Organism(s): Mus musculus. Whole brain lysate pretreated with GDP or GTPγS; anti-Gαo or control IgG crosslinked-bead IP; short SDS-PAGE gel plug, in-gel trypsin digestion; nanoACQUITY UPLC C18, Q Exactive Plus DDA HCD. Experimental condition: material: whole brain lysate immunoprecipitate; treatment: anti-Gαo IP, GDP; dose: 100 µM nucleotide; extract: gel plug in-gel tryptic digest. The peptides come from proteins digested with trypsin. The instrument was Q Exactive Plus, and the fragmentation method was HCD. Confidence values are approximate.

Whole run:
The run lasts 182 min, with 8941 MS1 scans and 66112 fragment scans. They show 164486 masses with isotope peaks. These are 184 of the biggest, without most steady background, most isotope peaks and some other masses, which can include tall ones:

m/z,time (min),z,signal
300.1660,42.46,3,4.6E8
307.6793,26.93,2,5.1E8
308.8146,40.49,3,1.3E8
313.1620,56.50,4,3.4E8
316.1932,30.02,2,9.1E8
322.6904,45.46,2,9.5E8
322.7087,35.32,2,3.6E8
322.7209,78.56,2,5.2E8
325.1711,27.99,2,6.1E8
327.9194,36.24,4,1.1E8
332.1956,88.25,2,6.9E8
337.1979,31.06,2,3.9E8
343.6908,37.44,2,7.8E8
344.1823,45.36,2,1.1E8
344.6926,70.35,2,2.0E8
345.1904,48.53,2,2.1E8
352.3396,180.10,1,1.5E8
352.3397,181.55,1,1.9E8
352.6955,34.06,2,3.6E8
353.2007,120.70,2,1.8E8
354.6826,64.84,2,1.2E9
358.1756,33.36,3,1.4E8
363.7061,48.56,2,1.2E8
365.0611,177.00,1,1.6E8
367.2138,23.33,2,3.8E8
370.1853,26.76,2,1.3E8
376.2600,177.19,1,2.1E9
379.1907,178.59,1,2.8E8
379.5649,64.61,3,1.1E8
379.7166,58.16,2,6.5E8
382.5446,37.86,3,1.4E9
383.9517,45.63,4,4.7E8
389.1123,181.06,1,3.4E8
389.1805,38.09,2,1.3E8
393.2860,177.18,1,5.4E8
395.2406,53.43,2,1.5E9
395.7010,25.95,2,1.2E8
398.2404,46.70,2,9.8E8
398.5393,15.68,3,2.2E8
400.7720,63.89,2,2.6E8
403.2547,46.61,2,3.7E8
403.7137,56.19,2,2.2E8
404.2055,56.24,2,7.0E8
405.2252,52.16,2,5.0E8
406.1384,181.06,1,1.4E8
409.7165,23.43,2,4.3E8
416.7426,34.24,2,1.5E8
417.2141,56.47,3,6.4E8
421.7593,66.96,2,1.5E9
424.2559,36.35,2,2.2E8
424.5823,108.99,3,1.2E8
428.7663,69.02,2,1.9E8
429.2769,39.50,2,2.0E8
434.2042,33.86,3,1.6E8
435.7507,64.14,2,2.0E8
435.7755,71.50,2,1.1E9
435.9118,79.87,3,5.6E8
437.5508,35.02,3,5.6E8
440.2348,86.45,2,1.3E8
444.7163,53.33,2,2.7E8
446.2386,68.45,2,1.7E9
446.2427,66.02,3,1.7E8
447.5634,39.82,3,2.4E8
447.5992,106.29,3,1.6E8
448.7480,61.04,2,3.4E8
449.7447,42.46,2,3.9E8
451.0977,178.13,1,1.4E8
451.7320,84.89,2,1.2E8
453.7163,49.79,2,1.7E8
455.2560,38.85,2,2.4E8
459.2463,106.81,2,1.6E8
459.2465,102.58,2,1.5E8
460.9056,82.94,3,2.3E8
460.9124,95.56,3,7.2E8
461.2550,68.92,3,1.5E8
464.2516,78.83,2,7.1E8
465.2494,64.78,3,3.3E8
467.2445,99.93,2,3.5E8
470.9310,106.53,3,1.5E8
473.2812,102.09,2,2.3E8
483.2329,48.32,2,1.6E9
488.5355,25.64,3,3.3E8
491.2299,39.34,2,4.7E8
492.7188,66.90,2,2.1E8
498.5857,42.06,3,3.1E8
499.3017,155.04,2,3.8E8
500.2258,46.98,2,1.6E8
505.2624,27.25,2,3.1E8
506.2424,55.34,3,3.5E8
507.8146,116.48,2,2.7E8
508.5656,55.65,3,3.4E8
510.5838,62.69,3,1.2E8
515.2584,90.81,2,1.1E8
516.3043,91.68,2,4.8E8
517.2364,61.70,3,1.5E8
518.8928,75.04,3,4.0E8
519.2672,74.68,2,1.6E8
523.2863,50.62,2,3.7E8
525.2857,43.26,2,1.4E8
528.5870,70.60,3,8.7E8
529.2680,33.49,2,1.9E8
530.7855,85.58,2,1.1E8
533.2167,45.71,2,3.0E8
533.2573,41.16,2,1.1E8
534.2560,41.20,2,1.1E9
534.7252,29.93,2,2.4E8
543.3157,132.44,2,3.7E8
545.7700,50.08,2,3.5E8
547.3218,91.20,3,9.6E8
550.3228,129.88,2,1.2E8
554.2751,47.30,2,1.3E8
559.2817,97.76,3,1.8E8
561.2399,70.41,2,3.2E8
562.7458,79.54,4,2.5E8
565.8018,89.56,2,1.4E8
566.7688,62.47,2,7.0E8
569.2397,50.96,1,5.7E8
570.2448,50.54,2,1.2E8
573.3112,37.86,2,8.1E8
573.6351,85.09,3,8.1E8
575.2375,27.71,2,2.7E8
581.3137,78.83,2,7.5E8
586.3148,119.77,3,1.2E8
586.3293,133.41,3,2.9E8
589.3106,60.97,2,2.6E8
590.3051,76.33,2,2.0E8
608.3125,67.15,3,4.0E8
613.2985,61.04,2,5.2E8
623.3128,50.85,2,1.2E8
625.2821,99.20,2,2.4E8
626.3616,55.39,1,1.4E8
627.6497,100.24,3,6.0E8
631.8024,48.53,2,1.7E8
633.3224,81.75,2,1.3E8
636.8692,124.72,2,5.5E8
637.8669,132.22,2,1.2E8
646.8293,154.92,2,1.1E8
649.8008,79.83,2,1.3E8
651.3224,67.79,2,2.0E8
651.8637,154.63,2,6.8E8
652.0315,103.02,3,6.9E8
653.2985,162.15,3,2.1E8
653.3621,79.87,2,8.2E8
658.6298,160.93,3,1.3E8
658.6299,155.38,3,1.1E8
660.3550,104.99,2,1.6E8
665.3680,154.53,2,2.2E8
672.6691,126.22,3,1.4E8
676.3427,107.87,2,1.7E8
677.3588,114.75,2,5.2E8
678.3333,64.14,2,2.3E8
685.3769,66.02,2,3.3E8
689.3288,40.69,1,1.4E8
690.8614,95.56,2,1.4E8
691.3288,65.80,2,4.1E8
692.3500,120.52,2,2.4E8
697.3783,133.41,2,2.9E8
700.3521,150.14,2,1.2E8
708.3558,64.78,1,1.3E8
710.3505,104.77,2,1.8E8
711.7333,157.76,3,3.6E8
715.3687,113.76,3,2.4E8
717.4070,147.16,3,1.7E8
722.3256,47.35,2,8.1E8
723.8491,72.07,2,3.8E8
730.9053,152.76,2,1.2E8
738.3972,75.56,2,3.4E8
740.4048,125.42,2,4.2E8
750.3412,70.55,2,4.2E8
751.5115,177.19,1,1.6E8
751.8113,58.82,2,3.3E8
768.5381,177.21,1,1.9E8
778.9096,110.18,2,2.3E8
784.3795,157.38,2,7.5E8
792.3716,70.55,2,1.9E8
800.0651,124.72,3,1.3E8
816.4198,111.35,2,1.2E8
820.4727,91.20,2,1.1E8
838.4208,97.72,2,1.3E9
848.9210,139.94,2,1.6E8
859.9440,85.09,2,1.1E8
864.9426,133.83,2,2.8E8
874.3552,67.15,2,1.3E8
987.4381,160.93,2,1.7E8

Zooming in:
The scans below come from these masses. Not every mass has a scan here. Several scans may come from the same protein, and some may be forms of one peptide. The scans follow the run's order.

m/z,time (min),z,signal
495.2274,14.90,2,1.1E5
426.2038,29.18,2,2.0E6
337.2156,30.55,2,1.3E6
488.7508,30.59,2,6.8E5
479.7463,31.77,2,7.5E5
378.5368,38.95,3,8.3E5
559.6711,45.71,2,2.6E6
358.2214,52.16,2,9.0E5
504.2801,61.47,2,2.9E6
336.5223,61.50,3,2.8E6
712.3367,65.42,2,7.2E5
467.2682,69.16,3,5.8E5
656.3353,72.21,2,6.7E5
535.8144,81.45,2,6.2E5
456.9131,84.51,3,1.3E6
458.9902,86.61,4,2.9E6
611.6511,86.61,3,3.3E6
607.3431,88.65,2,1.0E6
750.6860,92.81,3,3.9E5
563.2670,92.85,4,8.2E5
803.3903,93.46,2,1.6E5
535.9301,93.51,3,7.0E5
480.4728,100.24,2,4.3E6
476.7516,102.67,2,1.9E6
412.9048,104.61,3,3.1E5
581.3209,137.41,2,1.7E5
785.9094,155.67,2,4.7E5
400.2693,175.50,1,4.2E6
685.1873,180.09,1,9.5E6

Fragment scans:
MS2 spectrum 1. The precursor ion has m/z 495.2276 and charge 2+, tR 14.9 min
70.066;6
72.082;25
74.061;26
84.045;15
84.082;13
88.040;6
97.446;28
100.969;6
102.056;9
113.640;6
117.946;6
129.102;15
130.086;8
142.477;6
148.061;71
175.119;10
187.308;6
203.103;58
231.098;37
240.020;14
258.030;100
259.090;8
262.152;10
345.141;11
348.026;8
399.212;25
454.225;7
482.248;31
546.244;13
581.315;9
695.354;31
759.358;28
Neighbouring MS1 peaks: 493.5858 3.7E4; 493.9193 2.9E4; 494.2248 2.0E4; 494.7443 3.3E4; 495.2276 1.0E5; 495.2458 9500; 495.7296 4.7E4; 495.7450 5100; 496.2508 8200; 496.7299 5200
Putative peptide: TENVM[Oxidation]HSR [firm]
Matched peaks: 72.082 imm V, 74.061 a1, 84.045 imm E-H2O, 102.056 imm E, 175.119 y1, 203.103 a2, 231.098 b2, 262.152 y2, 345.141 b3, 399.212 y3, 482.248 y4-CH4SO, 546.244 y4, 581.315 y5-CH4SO, 695.354 y6-CH4SO, 759.358 y6

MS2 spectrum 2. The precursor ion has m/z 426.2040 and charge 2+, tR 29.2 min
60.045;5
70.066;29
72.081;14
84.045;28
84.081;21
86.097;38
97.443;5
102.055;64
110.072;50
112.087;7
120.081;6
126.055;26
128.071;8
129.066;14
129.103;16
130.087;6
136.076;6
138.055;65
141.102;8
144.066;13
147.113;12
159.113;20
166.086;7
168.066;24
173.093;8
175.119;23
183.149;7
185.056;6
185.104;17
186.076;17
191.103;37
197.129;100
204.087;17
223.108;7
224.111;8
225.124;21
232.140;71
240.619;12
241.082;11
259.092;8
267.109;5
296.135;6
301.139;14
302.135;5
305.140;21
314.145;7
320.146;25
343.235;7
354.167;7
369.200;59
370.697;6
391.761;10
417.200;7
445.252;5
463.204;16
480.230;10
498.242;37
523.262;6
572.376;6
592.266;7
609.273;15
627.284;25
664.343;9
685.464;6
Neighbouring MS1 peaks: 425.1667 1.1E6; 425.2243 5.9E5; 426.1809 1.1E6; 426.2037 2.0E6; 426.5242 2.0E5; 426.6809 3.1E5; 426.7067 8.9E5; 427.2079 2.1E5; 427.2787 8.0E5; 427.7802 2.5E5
Putative peptide: [Gln->pyro-Glu]-QIEEHGR [firm]
Matched peaks: 84.045 a1, 86.097 imm L/I, 102.055 imm E, 110.072 imm H, 112.087 imm R-NH3, 175.119 y1, 197.129 a2, 225.124 b2, 232.140 y2, 240.619 y4-H2O++, 241.082 internal-EE-H2O, 259.092 internal-EE, 267.109 internal-EH, 305.140 y5-H2O++, 314.145 y5++, 354.167 b3, 369.200 y3, 417.200 parent-H2O++, 480.230 y4-H2O, 498.242 y4, 609.273 y5-H2O, 627.284 y5

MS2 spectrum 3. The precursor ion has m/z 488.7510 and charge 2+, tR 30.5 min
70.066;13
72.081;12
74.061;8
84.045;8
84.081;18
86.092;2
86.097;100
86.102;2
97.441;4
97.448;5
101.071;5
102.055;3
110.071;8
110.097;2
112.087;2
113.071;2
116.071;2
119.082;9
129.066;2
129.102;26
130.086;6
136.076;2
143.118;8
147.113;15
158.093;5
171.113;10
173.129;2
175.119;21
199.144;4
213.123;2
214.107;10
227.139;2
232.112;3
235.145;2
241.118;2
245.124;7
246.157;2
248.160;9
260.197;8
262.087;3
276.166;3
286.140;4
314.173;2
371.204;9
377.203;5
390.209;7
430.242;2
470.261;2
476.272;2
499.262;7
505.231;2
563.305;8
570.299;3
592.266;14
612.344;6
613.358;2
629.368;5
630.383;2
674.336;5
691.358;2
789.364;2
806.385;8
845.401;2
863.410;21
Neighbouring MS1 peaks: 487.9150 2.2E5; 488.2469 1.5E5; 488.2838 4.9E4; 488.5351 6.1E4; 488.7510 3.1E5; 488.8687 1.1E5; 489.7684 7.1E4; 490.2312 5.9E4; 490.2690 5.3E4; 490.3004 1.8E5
Putative peptide: LGDQSVETK [firm]
Matched peaks: 72.081 imm V, 74.061 imm T, 84.045 imm E-H2O, 84.081 imm K-NH3, 86.097 imm L/I, 101.071 imm Q, 102.055 imm E, 129.102 y1-H2O, 130.086 y1-NH3, 143.118 a2, 147.113 y1, 171.113 b2, 248.160 y2, 286.140 b3, 377.203 y3, 476.272 y4, 563.305 y5, 674.336 y6-NH3, 691.358 y6, 789.364 y7-NH3, 806.385 y7, 845.401 y8-H2O, 863.410 y8

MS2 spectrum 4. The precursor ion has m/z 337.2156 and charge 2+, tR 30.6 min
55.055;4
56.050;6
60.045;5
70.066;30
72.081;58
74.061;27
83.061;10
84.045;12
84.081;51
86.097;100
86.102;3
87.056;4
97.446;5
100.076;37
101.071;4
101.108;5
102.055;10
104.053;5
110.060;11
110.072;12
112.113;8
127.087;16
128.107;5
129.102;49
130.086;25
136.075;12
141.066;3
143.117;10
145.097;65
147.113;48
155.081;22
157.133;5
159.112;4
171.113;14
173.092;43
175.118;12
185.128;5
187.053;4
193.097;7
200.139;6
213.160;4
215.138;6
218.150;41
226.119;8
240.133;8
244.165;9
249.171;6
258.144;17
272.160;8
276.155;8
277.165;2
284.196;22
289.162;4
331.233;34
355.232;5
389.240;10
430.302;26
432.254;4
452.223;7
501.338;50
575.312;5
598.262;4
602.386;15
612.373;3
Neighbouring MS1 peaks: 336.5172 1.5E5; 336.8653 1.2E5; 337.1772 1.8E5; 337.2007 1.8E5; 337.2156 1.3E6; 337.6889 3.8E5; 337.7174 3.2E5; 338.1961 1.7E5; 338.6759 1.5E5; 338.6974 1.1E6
Putative peptide: ATAVLAK [firm]
Matched peaks: 72.081 imm V, 74.061 imm T, 84.081 imm K-NH3, 86.097 imm L/I, 101.108 imm K, 129.102 y1-H2O, 130.086 y1-NH3, 143.117 internal-AV-CO, 145.097 a2, 147.113 y1, 155.081 b2-H2O, 157.133 internal-LA-CO, 171.113 internal-AV, 173.092 b2, 185.128 internal-LA, 200.139 y2-H2O, 213.160 internal-VL, 218.150 y2, 226.119 b3-H2O, 272.160 internal-TAV, 284.196 internal-AVL, 331.233 y3, 355.232 internal-AVLA, 430.302 y4, 501.338 y5, 602.386 y6

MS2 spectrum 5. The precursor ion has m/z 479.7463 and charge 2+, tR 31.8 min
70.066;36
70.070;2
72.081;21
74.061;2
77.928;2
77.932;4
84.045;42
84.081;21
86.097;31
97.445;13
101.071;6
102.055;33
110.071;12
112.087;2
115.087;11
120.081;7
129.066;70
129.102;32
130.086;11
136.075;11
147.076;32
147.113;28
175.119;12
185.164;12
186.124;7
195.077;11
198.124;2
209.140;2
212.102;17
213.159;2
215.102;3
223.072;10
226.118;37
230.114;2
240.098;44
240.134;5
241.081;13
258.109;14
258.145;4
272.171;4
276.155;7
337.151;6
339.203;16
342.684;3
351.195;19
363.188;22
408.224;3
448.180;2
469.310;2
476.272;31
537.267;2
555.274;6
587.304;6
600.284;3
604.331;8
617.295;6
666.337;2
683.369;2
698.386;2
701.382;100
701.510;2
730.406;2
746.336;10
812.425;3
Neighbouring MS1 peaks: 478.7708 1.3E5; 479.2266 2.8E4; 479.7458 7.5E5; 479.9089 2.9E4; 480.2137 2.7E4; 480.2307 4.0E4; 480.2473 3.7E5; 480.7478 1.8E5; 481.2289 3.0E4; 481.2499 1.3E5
Putative peptide: EQPQLSEK [firm]
Matched peaks: 70.066 imm P, 84.045 imm E-H2O, 84.081 imm K-NH3, 86.097 imm L/I, 101.071 imm Q, 102.055 a1, 129.102 y1-H2O, 130.086 y1-NH3, 147.113 y1, 198.124 internal-QP-CO, 226.118 internal-QP, 230.114 a2, 240.098 b2-H2O, 241.081 b2-NH3, 258.109 b2, 258.145 y2-H2O, 276.155 y2, 337.151 b3-H2O, 339.203 internal-PQL, 342.684 y6-NH3++, 351.195 y6++, 363.188 y3, 476.272 y4, 555.274 internal-PQLSE, 587.304 y5-NH3, 604.331 y5, 683.369 y6-H2O, 701.382 y6

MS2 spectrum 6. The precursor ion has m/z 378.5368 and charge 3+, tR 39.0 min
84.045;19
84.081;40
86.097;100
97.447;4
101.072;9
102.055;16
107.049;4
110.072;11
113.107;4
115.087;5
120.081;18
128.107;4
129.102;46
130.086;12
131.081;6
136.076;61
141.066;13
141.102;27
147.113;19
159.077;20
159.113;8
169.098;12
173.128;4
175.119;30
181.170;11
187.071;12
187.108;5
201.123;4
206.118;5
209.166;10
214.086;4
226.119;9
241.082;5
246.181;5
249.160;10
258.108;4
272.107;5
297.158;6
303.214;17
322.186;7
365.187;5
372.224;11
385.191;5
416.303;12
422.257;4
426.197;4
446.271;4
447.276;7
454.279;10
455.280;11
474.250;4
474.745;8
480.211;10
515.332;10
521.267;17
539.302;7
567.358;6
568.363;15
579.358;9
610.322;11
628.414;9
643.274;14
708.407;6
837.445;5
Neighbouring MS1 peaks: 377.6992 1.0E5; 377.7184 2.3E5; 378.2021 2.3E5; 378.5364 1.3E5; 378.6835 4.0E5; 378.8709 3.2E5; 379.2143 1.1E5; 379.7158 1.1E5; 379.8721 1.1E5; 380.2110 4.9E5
Putative peptide: [Delta:H(2)C(2)]-AAQEEYIKR [good]
Matched peaks: 84.045 imm E-H2O, 84.081 imm K-NH3, 86.097 imm L/I, 101.072 imm Q, 102.055 imm E, 136.076 imm Y, 141.102 a2, 169.098 b2, 175.119 y1, 297.158 b3, 303.214 y2, 416.303 y3, 426.197 b4, 474.250 y7-H2O++, 474.745 y7-NH3++, 579.358 y4, 708.407 y5, 837.445 y6

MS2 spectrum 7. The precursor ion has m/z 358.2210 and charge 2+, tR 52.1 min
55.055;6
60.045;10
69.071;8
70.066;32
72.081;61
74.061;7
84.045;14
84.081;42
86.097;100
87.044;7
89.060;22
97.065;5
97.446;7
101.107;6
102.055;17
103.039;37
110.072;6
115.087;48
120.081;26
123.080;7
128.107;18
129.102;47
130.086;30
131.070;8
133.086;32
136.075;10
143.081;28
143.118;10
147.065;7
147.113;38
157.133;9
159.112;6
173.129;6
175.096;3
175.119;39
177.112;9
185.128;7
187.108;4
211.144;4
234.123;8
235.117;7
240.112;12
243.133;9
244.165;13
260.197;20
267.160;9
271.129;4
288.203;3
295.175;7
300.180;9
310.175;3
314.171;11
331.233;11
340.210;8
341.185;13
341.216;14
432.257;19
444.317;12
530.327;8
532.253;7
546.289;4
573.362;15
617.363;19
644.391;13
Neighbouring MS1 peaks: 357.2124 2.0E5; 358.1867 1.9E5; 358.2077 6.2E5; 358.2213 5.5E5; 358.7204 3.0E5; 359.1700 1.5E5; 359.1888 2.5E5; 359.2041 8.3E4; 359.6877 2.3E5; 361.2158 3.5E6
Putative peptide: AAELALK [tentative] / AAELAIK [tentative]
Leucine and isoleucine cannot be told apart here.
Matched peaks under the best match: 84.045 imm E-H2O, 84.081 imm K-NH3, 86.097 imm L/I, 101.107 imm K, 102.055 imm E, 115.087 a2, 129.102 y1-H2O, 130.086 y1-NH3, 143.081 b2, 147.113 y1, 260.197 y2, 314.171 internal-AEL, 331.233 y3, 444.317 y4, 573.362 y5, 644.391 y6

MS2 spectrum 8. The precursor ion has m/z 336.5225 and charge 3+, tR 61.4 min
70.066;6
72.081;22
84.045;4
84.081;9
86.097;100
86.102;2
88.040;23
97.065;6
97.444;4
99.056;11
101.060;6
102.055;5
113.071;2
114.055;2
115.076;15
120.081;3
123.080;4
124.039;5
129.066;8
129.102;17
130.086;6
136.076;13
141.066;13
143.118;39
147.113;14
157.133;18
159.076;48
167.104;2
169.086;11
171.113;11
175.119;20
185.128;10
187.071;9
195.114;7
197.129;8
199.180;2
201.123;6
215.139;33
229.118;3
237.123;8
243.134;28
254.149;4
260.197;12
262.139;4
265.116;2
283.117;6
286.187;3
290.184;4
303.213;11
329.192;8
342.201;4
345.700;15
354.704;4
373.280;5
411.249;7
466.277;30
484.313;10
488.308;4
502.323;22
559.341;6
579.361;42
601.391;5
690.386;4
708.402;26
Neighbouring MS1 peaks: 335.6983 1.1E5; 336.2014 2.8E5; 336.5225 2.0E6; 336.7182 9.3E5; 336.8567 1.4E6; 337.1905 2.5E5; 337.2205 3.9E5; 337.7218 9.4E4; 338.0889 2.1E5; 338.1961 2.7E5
Putative peptide: DALEIYKR [firm]
Matched peaks: 84.045 imm E-H2O, 84.081 imm K-NH3, 86.097 imm L/I, 88.040 a1, 102.055 imm E, 136.076 imm Y, 157.133 internal-AL-CO, 159.076 a2, 175.119 y1, 185.128 internal-AL, 187.071 b2, 215.139 internal-LE-CO, 243.134 internal-LE, 286.187 y2-NH3, 290.184 y4++, 303.213 y2, 345.700 y5-H2O++, 354.704 y5++, 411.249 y6++, 466.277 y3, 579.361 y4, 690.386 y5-H2O, 708.402 y5

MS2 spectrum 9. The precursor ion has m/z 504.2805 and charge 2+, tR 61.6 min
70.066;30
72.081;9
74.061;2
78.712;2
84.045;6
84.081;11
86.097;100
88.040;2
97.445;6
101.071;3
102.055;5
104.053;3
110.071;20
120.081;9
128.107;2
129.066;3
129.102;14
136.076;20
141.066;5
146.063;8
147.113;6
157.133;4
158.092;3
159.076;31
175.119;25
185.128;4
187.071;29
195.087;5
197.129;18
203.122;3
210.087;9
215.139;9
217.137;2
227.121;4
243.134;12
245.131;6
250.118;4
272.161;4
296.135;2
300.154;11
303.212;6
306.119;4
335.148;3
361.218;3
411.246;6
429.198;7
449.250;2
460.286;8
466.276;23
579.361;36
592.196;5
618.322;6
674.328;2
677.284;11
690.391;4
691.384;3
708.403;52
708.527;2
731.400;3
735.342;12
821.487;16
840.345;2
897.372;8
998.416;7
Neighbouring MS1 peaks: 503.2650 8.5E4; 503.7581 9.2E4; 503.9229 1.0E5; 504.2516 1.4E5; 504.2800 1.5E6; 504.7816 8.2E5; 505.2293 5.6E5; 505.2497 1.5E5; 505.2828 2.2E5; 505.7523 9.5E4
Same neutral mass as scan 8, in a different charge state and at about the same time. The peaks in common include scan 8's b2, y1, y2, y3, y4, y5 and y6++.
Putative peptide: DALEIYKR [firm]
Matched peaks: 84.045 imm E-H2O, 84.081 imm K-NH3, 86.097 imm L/I, 88.040 a1, 102.055 imm E, 136.076 imm Y, 157.133 internal-AL-CO, 158.092 y1-NH3, 159.076 a2, 175.119 y1, 185.128 internal-AL, 187.071 b2, 215.139 internal-LE-CO, 243.134 internal-LE, 272.161 a3, 300.154 b3, 303.212 y2, 411.246 y6++, 429.198 b4, 449.250 y3-NH3, 466.276 y3, 579.361 y4, 690.391 y5-H2O, 708.403 y5, 821.487 y6

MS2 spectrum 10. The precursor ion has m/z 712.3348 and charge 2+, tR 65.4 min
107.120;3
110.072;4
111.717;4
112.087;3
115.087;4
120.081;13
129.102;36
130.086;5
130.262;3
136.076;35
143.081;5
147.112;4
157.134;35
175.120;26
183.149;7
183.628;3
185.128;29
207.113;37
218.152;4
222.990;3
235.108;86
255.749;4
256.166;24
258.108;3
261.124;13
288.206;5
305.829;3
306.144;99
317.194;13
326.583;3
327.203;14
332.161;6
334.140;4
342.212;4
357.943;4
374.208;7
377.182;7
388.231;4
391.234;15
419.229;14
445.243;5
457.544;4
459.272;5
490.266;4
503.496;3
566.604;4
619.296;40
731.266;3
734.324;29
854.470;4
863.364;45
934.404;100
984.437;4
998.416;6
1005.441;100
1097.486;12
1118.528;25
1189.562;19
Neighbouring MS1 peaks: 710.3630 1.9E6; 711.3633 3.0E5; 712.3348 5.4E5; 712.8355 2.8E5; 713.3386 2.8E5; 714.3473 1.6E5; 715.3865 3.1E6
Putative peptide: YAALAAEDC[Carbamidomethyl]AAAAR [firm]
Matched peaks: 112.087 imm R-NH3, 115.087 internal-AA-CO, 136.076 imm Y, 143.081 internal-AA, 157.134 internal-AL-CO, 175.120 y1, 185.128 internal-AL, 207.113 a2, 235.108 b2, 256.166 internal-AAL, 306.144 b3, 317.194 y3, 327.203 internal-AALA, 388.231 y4, 391.234 a4, 419.229 b4, 459.272 y5, 490.266 b5, 619.296 y6, 734.324 y7, 863.364 y8, 934.404 y9, 1005.441 y10, 1118.528 y11, 1189.562 y12

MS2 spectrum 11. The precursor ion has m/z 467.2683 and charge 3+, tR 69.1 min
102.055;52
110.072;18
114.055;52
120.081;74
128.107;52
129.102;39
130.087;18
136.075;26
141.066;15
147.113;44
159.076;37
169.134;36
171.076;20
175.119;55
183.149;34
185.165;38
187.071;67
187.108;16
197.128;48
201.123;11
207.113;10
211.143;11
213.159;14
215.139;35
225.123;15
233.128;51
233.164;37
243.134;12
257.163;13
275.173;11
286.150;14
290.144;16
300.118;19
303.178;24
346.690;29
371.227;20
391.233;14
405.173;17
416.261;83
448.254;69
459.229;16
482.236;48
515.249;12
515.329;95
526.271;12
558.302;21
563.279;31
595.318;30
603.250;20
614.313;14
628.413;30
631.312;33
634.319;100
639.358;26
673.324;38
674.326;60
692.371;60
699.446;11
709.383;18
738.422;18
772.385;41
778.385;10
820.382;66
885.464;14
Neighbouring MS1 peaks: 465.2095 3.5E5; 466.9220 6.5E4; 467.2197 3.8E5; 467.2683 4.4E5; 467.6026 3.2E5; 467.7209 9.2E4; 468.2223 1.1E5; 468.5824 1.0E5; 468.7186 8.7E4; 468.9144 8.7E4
Putative peptide: KQEEVSAIVIQR [firm]
Matched peaks: 102.055 imm E, 120.081 b2-H2O++, 175.119 y1, 257.163 b2, 286.150 y2-NH3, 303.178 y2, 371.227 internal-VSAI, 416.261 y3, 515.249 b4, 515.329 y4, 614.313 b5, 628.413 y5, 699.446 y6, 772.385 b7, 885.464 b8

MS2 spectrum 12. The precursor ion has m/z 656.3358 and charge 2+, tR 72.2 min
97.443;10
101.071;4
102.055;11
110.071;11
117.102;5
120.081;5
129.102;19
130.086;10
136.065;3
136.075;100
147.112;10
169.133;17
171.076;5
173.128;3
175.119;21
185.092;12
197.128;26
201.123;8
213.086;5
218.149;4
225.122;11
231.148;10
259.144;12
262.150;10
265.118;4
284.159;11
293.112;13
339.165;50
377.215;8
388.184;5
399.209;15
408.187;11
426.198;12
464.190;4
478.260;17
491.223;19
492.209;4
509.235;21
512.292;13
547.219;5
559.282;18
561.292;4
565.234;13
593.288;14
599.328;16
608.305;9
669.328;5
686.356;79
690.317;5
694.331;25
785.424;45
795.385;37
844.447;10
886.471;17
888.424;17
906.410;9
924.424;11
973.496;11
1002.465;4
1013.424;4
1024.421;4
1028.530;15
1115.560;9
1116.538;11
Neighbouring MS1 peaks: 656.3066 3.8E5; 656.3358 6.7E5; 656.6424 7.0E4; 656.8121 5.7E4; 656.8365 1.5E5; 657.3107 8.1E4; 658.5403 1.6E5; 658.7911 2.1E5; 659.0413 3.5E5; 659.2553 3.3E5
Putative peptide: [Gln->pyro-Glu]-QLNSTVSSLHSR [firm]
Matched peaks: 101.071 imm Q, 110.071 imm H, 173.128 internal-TV-CO, 175.119 y1, 197.128 a2, 201.123 internal-TV, 225.122 b2, 262.150 y2, 339.165 b3, 399.209 y3, 408.187 b4-H2O, 426.198 b4, 509.235 b5-H2O, 512.292 y4, 599.328 y5, 608.305 b6-H2O, 669.328 y6-NH3, 686.356 y6, 785.424 y7, 886.471 y8, 973.496 y9

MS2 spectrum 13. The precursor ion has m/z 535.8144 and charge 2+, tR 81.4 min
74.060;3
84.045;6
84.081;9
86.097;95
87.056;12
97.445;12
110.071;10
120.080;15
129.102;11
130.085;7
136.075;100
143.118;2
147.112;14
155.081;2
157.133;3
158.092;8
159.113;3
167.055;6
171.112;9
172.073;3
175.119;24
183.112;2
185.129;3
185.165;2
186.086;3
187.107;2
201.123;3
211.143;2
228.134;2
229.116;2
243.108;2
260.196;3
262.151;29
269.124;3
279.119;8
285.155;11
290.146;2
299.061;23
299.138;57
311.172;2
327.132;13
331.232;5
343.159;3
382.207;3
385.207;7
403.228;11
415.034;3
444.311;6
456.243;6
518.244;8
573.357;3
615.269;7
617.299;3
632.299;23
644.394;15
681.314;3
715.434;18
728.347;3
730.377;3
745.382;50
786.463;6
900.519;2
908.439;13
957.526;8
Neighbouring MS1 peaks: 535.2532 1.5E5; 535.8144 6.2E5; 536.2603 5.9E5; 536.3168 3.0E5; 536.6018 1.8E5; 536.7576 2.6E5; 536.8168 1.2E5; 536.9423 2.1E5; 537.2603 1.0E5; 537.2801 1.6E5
Putative peptide: LGNAAAELAIK [firm]
Matched peaks: 84.045 imm E-H2O, 84.081 imm K-NH3, 86.097 imm L/I, 87.056 imm N, 129.102 y1-H2O, 130.085 y1-NH3, 143.118 a2, 147.112 y1, 171.112 b2, 243.108 internal-GNA, 260.196 y2, 285.155 b3, 331.232 y3, 343.159 internal-AAAE, 385.207 internal-AAEL, 444.311 y4, 573.357 y5, 644.394 y6, 715.434 y7, 786.463 y8, 900.519 y9, 957.526 y10

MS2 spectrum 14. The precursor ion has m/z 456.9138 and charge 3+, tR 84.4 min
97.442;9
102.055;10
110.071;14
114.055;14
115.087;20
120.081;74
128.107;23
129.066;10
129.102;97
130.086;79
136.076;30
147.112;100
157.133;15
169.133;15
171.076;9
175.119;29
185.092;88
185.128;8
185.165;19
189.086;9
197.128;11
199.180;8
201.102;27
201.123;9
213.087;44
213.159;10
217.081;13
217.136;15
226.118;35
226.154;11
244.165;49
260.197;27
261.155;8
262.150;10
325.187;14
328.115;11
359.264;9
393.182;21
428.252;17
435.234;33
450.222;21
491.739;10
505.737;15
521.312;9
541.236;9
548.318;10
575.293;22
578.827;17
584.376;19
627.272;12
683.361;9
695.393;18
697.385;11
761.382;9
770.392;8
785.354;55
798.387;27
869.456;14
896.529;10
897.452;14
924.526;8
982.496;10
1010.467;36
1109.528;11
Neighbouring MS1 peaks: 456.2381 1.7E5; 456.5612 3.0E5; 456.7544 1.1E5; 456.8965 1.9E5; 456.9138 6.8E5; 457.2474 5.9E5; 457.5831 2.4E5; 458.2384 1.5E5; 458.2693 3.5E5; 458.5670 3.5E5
Putative peptide: [Delta:H(2)C(2)]-ADDGRPFPQVIK [fair]
Matched peaks: 120.081 imm F, 129.102 y1-H2O, 130.086 y1-NH3, 147.112 y1, 185.092 a2, 185.165 internal-VI-CO, 213.087 b2, 213.159 internal-VI, 226.118 internal-PQ, 244.165 y4++, 260.197 y2, 325.187 internal-PQV, 328.115 b3, 359.264 y3, 393.182 b7++, 505.737 b9++, 521.312 y9++, 541.236 b5, 578.827 y10++, 584.376 y5, 785.354 b7, 1010.467 b9, 1109.528 b10

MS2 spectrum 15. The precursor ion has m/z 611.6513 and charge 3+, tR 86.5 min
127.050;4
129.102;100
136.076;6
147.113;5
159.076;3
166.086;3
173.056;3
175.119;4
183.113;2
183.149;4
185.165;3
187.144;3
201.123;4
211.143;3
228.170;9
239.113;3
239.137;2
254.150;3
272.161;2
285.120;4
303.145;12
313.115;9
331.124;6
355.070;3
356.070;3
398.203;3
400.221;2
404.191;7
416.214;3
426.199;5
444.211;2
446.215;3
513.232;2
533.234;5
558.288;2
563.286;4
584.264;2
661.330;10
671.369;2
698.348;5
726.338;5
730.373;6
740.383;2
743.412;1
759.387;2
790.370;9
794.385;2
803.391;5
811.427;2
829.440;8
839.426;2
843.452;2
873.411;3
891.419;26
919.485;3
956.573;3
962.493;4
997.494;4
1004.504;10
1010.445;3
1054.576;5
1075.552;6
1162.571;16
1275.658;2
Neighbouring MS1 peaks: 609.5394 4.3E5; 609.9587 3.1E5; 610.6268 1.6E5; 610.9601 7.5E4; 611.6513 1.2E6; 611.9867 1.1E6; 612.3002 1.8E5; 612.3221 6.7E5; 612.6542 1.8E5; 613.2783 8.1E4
Putative peptide: VKGDGTISAITEKETHF [firm]
Matched peaks: 166.086 y1, 211.143 b2-NH3, 228.170 b2, 254.150 internal-GTI-H2O, 272.161 internal-GTI, 303.145 y2, 331.124 internal-GDGT, 400.221 b4, 404.191 y3, 446.215 y7++, 533.234 y4, 558.288 b6, 661.330 y5, 671.369 b7, 790.370 y6, 794.385 y15-H2O++, 803.391 y15++, 811.427 b9-H2O, 829.440 b9, 873.411 y7-H2O, 891.419 y7, 1004.504 y8, 1162.571 y10, 1275.658 y11

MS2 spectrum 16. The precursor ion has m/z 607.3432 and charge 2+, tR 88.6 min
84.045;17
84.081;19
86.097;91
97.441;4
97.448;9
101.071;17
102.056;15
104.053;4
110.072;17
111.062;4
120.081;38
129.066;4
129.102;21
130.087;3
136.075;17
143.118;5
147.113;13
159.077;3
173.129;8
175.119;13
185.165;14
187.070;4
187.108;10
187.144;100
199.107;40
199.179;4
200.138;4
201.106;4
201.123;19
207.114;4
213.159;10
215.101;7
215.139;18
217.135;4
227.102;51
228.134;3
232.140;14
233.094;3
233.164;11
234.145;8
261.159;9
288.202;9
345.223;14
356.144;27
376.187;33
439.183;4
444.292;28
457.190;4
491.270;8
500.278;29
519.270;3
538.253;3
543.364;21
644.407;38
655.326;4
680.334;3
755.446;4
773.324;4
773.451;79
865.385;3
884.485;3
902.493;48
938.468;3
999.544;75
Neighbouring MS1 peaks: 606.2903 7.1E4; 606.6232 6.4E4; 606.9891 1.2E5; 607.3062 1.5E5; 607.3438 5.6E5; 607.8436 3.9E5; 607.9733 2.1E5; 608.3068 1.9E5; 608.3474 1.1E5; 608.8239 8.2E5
Putative peptide: TLPEETVVIGR [firm]
Matched peaks: 84.045 imm E-H2O, 86.097 imm L/I, 102.056 imm E, 173.129 internal-TV-CO, 175.119 y1, 185.165 internal-VI-CO, 187.144 a2, 199.107 internal-PE-CO, 201.123 internal-TV, 213.159 internal-VI, 215.139 b2, 227.102 internal-PE, 232.140 y2, 345.223 y3, 356.144 internal-PEE, 444.292 y4, 457.190 internal-PEET, 491.270 y9-H2O++, 500.278 y9++, 543.364 y5, 644.407 y6, 655.326 internal-PEETVV, 755.446 y7-H2O, 773.451 y7, 884.485 y8-H2O, 902.493 y8, 999.544 y9

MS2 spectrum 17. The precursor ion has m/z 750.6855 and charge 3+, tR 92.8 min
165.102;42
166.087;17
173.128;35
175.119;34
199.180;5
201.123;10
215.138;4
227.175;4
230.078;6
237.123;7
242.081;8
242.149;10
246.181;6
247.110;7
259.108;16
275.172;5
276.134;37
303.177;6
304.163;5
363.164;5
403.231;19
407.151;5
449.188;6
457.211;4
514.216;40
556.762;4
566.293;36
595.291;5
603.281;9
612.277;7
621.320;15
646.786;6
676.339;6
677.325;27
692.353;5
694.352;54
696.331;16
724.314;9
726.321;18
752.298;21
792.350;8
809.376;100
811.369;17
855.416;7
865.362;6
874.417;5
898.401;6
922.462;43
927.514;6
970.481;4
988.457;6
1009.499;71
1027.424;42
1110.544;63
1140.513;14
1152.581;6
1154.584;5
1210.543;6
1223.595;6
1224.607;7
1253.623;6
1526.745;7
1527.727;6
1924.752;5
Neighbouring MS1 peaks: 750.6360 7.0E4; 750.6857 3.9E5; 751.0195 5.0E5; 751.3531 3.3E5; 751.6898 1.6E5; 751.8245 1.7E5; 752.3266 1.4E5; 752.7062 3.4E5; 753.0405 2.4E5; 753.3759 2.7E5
Putative peptide: FQSSHHSTDITSLDQYVER [firm]
Matched peaks: 173.128 internal-SL-CO, 175.119 y1, 201.123 internal-SL, 215.138 internal-IT, 259.108 b2-NH3, 276.134 b2, 304.163 y2, 363.164 b3, 403.231 y3, 449.188 internal-SSHH, 514.216 b9++, 566.293 y4, 612.277 b11-H2O++, 676.339 y5-H2O, 677.325 y5-NH3, 694.352 y5, 724.314 b6, 792.350 y6-NH3, 809.376 y6, 922.462 y7, 1009.499 y8, 1027.424 b9, 1110.544 y9, 1140.513 b10, 1526.745 y13

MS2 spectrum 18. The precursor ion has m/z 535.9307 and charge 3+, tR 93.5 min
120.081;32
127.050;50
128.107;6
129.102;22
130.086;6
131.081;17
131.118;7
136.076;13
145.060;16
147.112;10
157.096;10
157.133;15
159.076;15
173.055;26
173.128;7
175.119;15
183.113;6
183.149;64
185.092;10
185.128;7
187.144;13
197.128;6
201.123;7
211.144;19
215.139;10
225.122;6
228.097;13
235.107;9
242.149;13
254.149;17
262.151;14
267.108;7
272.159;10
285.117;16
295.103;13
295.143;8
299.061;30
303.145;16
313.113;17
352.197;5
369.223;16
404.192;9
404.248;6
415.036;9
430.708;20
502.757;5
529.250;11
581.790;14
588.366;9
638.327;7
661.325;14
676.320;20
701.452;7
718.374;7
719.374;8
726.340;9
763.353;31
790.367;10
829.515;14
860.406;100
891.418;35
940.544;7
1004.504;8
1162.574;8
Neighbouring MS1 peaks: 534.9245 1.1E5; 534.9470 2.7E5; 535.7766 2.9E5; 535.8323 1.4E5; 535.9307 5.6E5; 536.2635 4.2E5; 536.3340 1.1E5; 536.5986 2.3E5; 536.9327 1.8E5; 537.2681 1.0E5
Against scan 15, the neutral mass is about 227.16 Da lighter. The peaks in common include that scan's y2, y3, y5, y6, y7, y8 and y10. Moved by the same mass: scan 15's b4 to 173.055 (b2 here).
Putative peptide: GDGTISAITEKETHF [firm]
Matched peaks: 120.081 imm F, 145.060 a2, 173.055 b2, 254.149 internal-GTI-H2O, 272.159 internal-GTI, 303.145 y2, 313.113 b4-H2O, 404.192 y3, 502.757 y8++, 581.790 y10++, 638.327 y11++, 661.325 y5, 790.367 y6, 891.418 y7, 1004.504 y8, 1162.574 y10
Probably mixed in: IQQLAISGLK (2+), giving 147.112 y1, 242.149 b2, 404.248 y4, 588.366 y6, 701.452 y7, 829.515 y8

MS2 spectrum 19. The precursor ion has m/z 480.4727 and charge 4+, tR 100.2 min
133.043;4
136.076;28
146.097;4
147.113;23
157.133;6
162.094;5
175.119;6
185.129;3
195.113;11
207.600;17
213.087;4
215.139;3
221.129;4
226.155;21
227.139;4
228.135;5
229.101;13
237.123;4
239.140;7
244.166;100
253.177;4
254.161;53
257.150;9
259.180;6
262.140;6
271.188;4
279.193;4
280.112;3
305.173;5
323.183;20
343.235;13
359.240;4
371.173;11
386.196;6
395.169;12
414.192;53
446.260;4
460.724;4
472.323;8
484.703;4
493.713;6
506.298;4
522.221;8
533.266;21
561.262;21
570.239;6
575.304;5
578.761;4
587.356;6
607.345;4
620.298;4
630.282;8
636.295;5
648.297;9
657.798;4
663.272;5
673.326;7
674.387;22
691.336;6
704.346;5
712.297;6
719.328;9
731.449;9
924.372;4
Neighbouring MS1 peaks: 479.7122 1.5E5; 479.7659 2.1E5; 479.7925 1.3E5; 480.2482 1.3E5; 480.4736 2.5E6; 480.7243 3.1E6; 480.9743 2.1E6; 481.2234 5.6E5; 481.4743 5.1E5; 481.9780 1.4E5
Putative peptide: unknown

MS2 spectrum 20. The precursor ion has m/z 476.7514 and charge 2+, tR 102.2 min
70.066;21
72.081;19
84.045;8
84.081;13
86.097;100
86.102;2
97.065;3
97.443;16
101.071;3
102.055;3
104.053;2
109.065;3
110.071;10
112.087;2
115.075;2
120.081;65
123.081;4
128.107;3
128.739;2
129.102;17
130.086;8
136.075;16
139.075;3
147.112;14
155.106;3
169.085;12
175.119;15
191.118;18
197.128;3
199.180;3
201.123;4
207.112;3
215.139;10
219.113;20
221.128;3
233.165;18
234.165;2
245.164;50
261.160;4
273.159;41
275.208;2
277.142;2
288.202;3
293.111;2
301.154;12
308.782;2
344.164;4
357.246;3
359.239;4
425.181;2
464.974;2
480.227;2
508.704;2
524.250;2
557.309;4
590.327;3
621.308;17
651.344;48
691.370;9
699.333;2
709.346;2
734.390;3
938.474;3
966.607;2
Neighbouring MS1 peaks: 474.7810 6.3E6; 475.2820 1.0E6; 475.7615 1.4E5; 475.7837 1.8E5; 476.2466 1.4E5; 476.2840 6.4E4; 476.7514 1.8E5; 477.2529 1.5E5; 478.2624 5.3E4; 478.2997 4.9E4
Putative peptide: AFLPVM[Oxidation]MK [tentative] / AFLPVMM[Oxidation]K [tentative]
The fragments leave the site open.
Matched peaks under the best match: 70.066 imm P, 72.081 imm V, 84.081 imm K-NH3, 86.097 imm L/I, 104.053 imm M, 120.081 imm F, 129.102 y1-H2O, 130.086 y1-NH3, 147.112 y1, 191.118 a2, 197.128 internal-PV, 219.113 b2, 233.165 internal-FL-CO, 234.165 internal-FL-CO isotope, 261.160 internal-FL, 344.164 internal-PVM[Oxidation], 425.181 y3, 524.250 y4, 557.309 y5-CH4SO, 621.308 y5, 734.390 y6

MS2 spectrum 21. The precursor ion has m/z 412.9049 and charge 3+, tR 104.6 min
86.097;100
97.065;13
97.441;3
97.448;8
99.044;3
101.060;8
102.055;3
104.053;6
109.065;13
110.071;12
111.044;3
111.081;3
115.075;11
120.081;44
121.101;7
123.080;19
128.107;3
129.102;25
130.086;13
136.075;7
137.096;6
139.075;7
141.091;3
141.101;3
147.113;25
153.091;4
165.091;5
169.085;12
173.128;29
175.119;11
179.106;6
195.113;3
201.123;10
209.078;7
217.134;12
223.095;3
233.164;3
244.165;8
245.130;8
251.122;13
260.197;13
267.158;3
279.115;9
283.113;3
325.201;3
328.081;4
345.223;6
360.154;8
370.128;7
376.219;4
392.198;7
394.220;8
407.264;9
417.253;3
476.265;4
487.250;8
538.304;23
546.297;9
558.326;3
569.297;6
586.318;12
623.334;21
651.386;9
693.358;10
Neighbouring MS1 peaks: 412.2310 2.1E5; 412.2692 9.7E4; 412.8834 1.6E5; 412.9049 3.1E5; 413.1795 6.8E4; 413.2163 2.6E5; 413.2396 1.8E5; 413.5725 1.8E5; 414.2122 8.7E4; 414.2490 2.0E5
Putative peptide: KTEQVIMFLK [firm]
Matched peaks: 86.097 imm L/I, 102.055 imm E, 104.053 imm M, 120.081 imm F, 129.102 y1-H2O, 130.086 y1-NH3, 147.113 y1, 245.130 internal-IM, 251.122 internal-MF-CO, 260.197 y2, 279.115 internal-MF, 392.198 internal-IMF, 407.264 y3, 487.250 b4, 538.304 y4, 546.297 y9-NH3++, 558.326 a5, 569.297 b5-NH3, 586.318 b5, 651.386 y5

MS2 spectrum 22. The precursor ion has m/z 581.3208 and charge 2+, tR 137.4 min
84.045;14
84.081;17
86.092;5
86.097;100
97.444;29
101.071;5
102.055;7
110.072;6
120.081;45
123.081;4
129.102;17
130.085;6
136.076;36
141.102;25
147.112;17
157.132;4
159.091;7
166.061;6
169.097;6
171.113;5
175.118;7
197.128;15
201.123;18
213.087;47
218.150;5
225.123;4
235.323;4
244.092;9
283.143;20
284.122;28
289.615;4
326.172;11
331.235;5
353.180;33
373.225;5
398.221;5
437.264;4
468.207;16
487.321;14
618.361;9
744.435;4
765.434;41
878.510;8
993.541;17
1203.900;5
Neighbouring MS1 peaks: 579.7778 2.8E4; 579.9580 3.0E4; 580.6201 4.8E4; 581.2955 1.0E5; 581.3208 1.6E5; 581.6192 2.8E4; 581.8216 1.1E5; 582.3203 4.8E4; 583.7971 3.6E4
Putative peptide: APDIFMGVLAK [firm]
Matched peaks: 84.081 imm K-NH3, 86.097 imm L/I, 120.081 imm F, 129.102 y1-H2O, 130.085 y1-NH3, 141.102 a2, 147.112 y1, 169.097 b2, 201.123 y2-NH3, 213.087 internal-PD, 218.150 y2, 284.122 b3, 326.172 internal-PDI, 331.235 y3, 487.321 y5, 618.361 y6, 765.434 y7, 878.510 y8, 993.541 y9

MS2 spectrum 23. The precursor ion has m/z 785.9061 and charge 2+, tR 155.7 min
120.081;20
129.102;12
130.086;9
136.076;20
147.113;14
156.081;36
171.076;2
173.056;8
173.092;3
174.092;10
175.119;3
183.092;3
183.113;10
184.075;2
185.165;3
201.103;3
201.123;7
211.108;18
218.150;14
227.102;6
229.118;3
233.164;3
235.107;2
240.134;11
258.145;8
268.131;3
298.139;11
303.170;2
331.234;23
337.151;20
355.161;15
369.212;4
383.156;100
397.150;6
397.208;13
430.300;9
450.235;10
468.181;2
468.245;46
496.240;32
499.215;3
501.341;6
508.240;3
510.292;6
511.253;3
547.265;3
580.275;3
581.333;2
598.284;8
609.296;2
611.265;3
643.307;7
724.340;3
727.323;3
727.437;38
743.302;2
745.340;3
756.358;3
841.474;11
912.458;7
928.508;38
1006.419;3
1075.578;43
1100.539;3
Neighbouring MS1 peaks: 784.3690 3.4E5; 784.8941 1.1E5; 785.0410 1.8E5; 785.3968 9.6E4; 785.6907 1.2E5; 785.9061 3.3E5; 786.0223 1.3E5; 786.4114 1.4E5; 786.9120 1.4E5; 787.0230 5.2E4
Putative peptide: [Gln->pyro-Glu]-QVGDIFSNPEAVLAK [firm]
Matched peaks: 120.081 imm F, 129.102 y1-H2O, 130.086 y1-NH3, 147.113 y1, 173.056 internal-GD, 183.113 a2, 201.123 y2-NH3, 211.108 b2, 218.150 y2, 227.102 internal-PE, 229.118 internal-DI, 235.107 internal-FS, 240.134 a3, 268.131 b3, 298.139 internal-PEA, 331.234 y3, 355.161 a4, 383.156 b4, 397.208 internal-PEAV, 430.300 y4, 468.245 a5, 496.240 b5, 501.341 y5, 510.292 internal-PEAVL, 581.333 internal-PEAVLA, 643.307 b6, 727.437 y7, 841.474 y8, 928.508 y9, 1075.578 y10

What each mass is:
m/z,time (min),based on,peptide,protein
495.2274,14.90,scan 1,TENVM[Oxidation]HSR,Gprin1
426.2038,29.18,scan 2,[Gln->pyro-Glu]-QIEEHGR,Gprin1
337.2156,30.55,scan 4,ATAVLAK,Ube2v1
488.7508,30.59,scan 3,LGDQSVETK,Maip1
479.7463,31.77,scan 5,EQPQLSEK,Gprin1
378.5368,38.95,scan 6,[Delta:H(2)C(2)]-AAQEEYIKR,Aldoa
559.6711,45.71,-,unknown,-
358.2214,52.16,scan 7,AAELALK (I or L uncertain),Mprip (or a close relative)
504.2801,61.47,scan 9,DALEIYKR,Snap91
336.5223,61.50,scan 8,DALEIYKR,Snap91
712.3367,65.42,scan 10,YAALAAEDC[Carbamidomethyl]AAAAR,RIKEN cDNA B630019K06 gene (Q7TNS5)
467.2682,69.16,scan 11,KQEEVSAIVIQR,Scn2a
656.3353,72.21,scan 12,[Gln->pyro-Glu]-QLNSTVSSLHSR,Rufy2
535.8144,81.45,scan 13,LGNAAAELAIK,Mprip
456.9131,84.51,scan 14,[Delta:H(2)C(2)]-ADDGRPFPQVIK (uncertain),"Aldoa, if the peptide is right"
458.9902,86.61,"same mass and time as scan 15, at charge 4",VKGDGTISAITEKETHF,Slc6a11
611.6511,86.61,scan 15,VKGDGTISAITEKETHF,Slc6a11
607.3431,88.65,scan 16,TLPEETVVIGR,Fbxo6
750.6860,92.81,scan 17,FQSSHHSTDITSLDQYVER,Hsp90b1
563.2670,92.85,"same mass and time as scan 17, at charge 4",FQSSHHSTDITSLDQYVER,Hsp90b1
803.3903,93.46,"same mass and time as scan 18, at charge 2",GDGTISAITEKETHF,Slc6a11
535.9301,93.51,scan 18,GDGTISAITEKETHF,Slc6a11
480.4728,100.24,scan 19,unknown,-
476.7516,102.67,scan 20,AFLPVM[Oxidation]MK (site uncertain),Hsd17b11
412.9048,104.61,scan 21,KTEQVIMFLK,Ppp6r2
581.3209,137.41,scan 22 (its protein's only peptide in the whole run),APDIFMGVLAK,Saal1 (rests on one peptide)
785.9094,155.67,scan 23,[Gln->pyro-Glu]-QVGDIFSNPEAVLAK,Exoc5
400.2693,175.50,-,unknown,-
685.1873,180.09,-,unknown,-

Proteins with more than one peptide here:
- Scans 1, 2 and 5: 3 peptides of G protein-regulated inducer of neurite outgrowth 1 (Gprin1, Q3UNH4). These scans cover residues 206-213, 588-595 and 867-873 of its 932 residues.
- Scans 7 and 13: 2 peptides of Myosin phosphatase Rho-interacting protein (Mprip, Q5SWZ5). These scans cover residues 751-761 of its 2269 residues. 1 of the peptides could also come from a close relative.
- Scans 15 and 18: 2 peptides of Sodium- and chloride-dependent GABA transporter 3 (Slc6a11, P31650). These scans cover residues 611-627 of its 627 residues.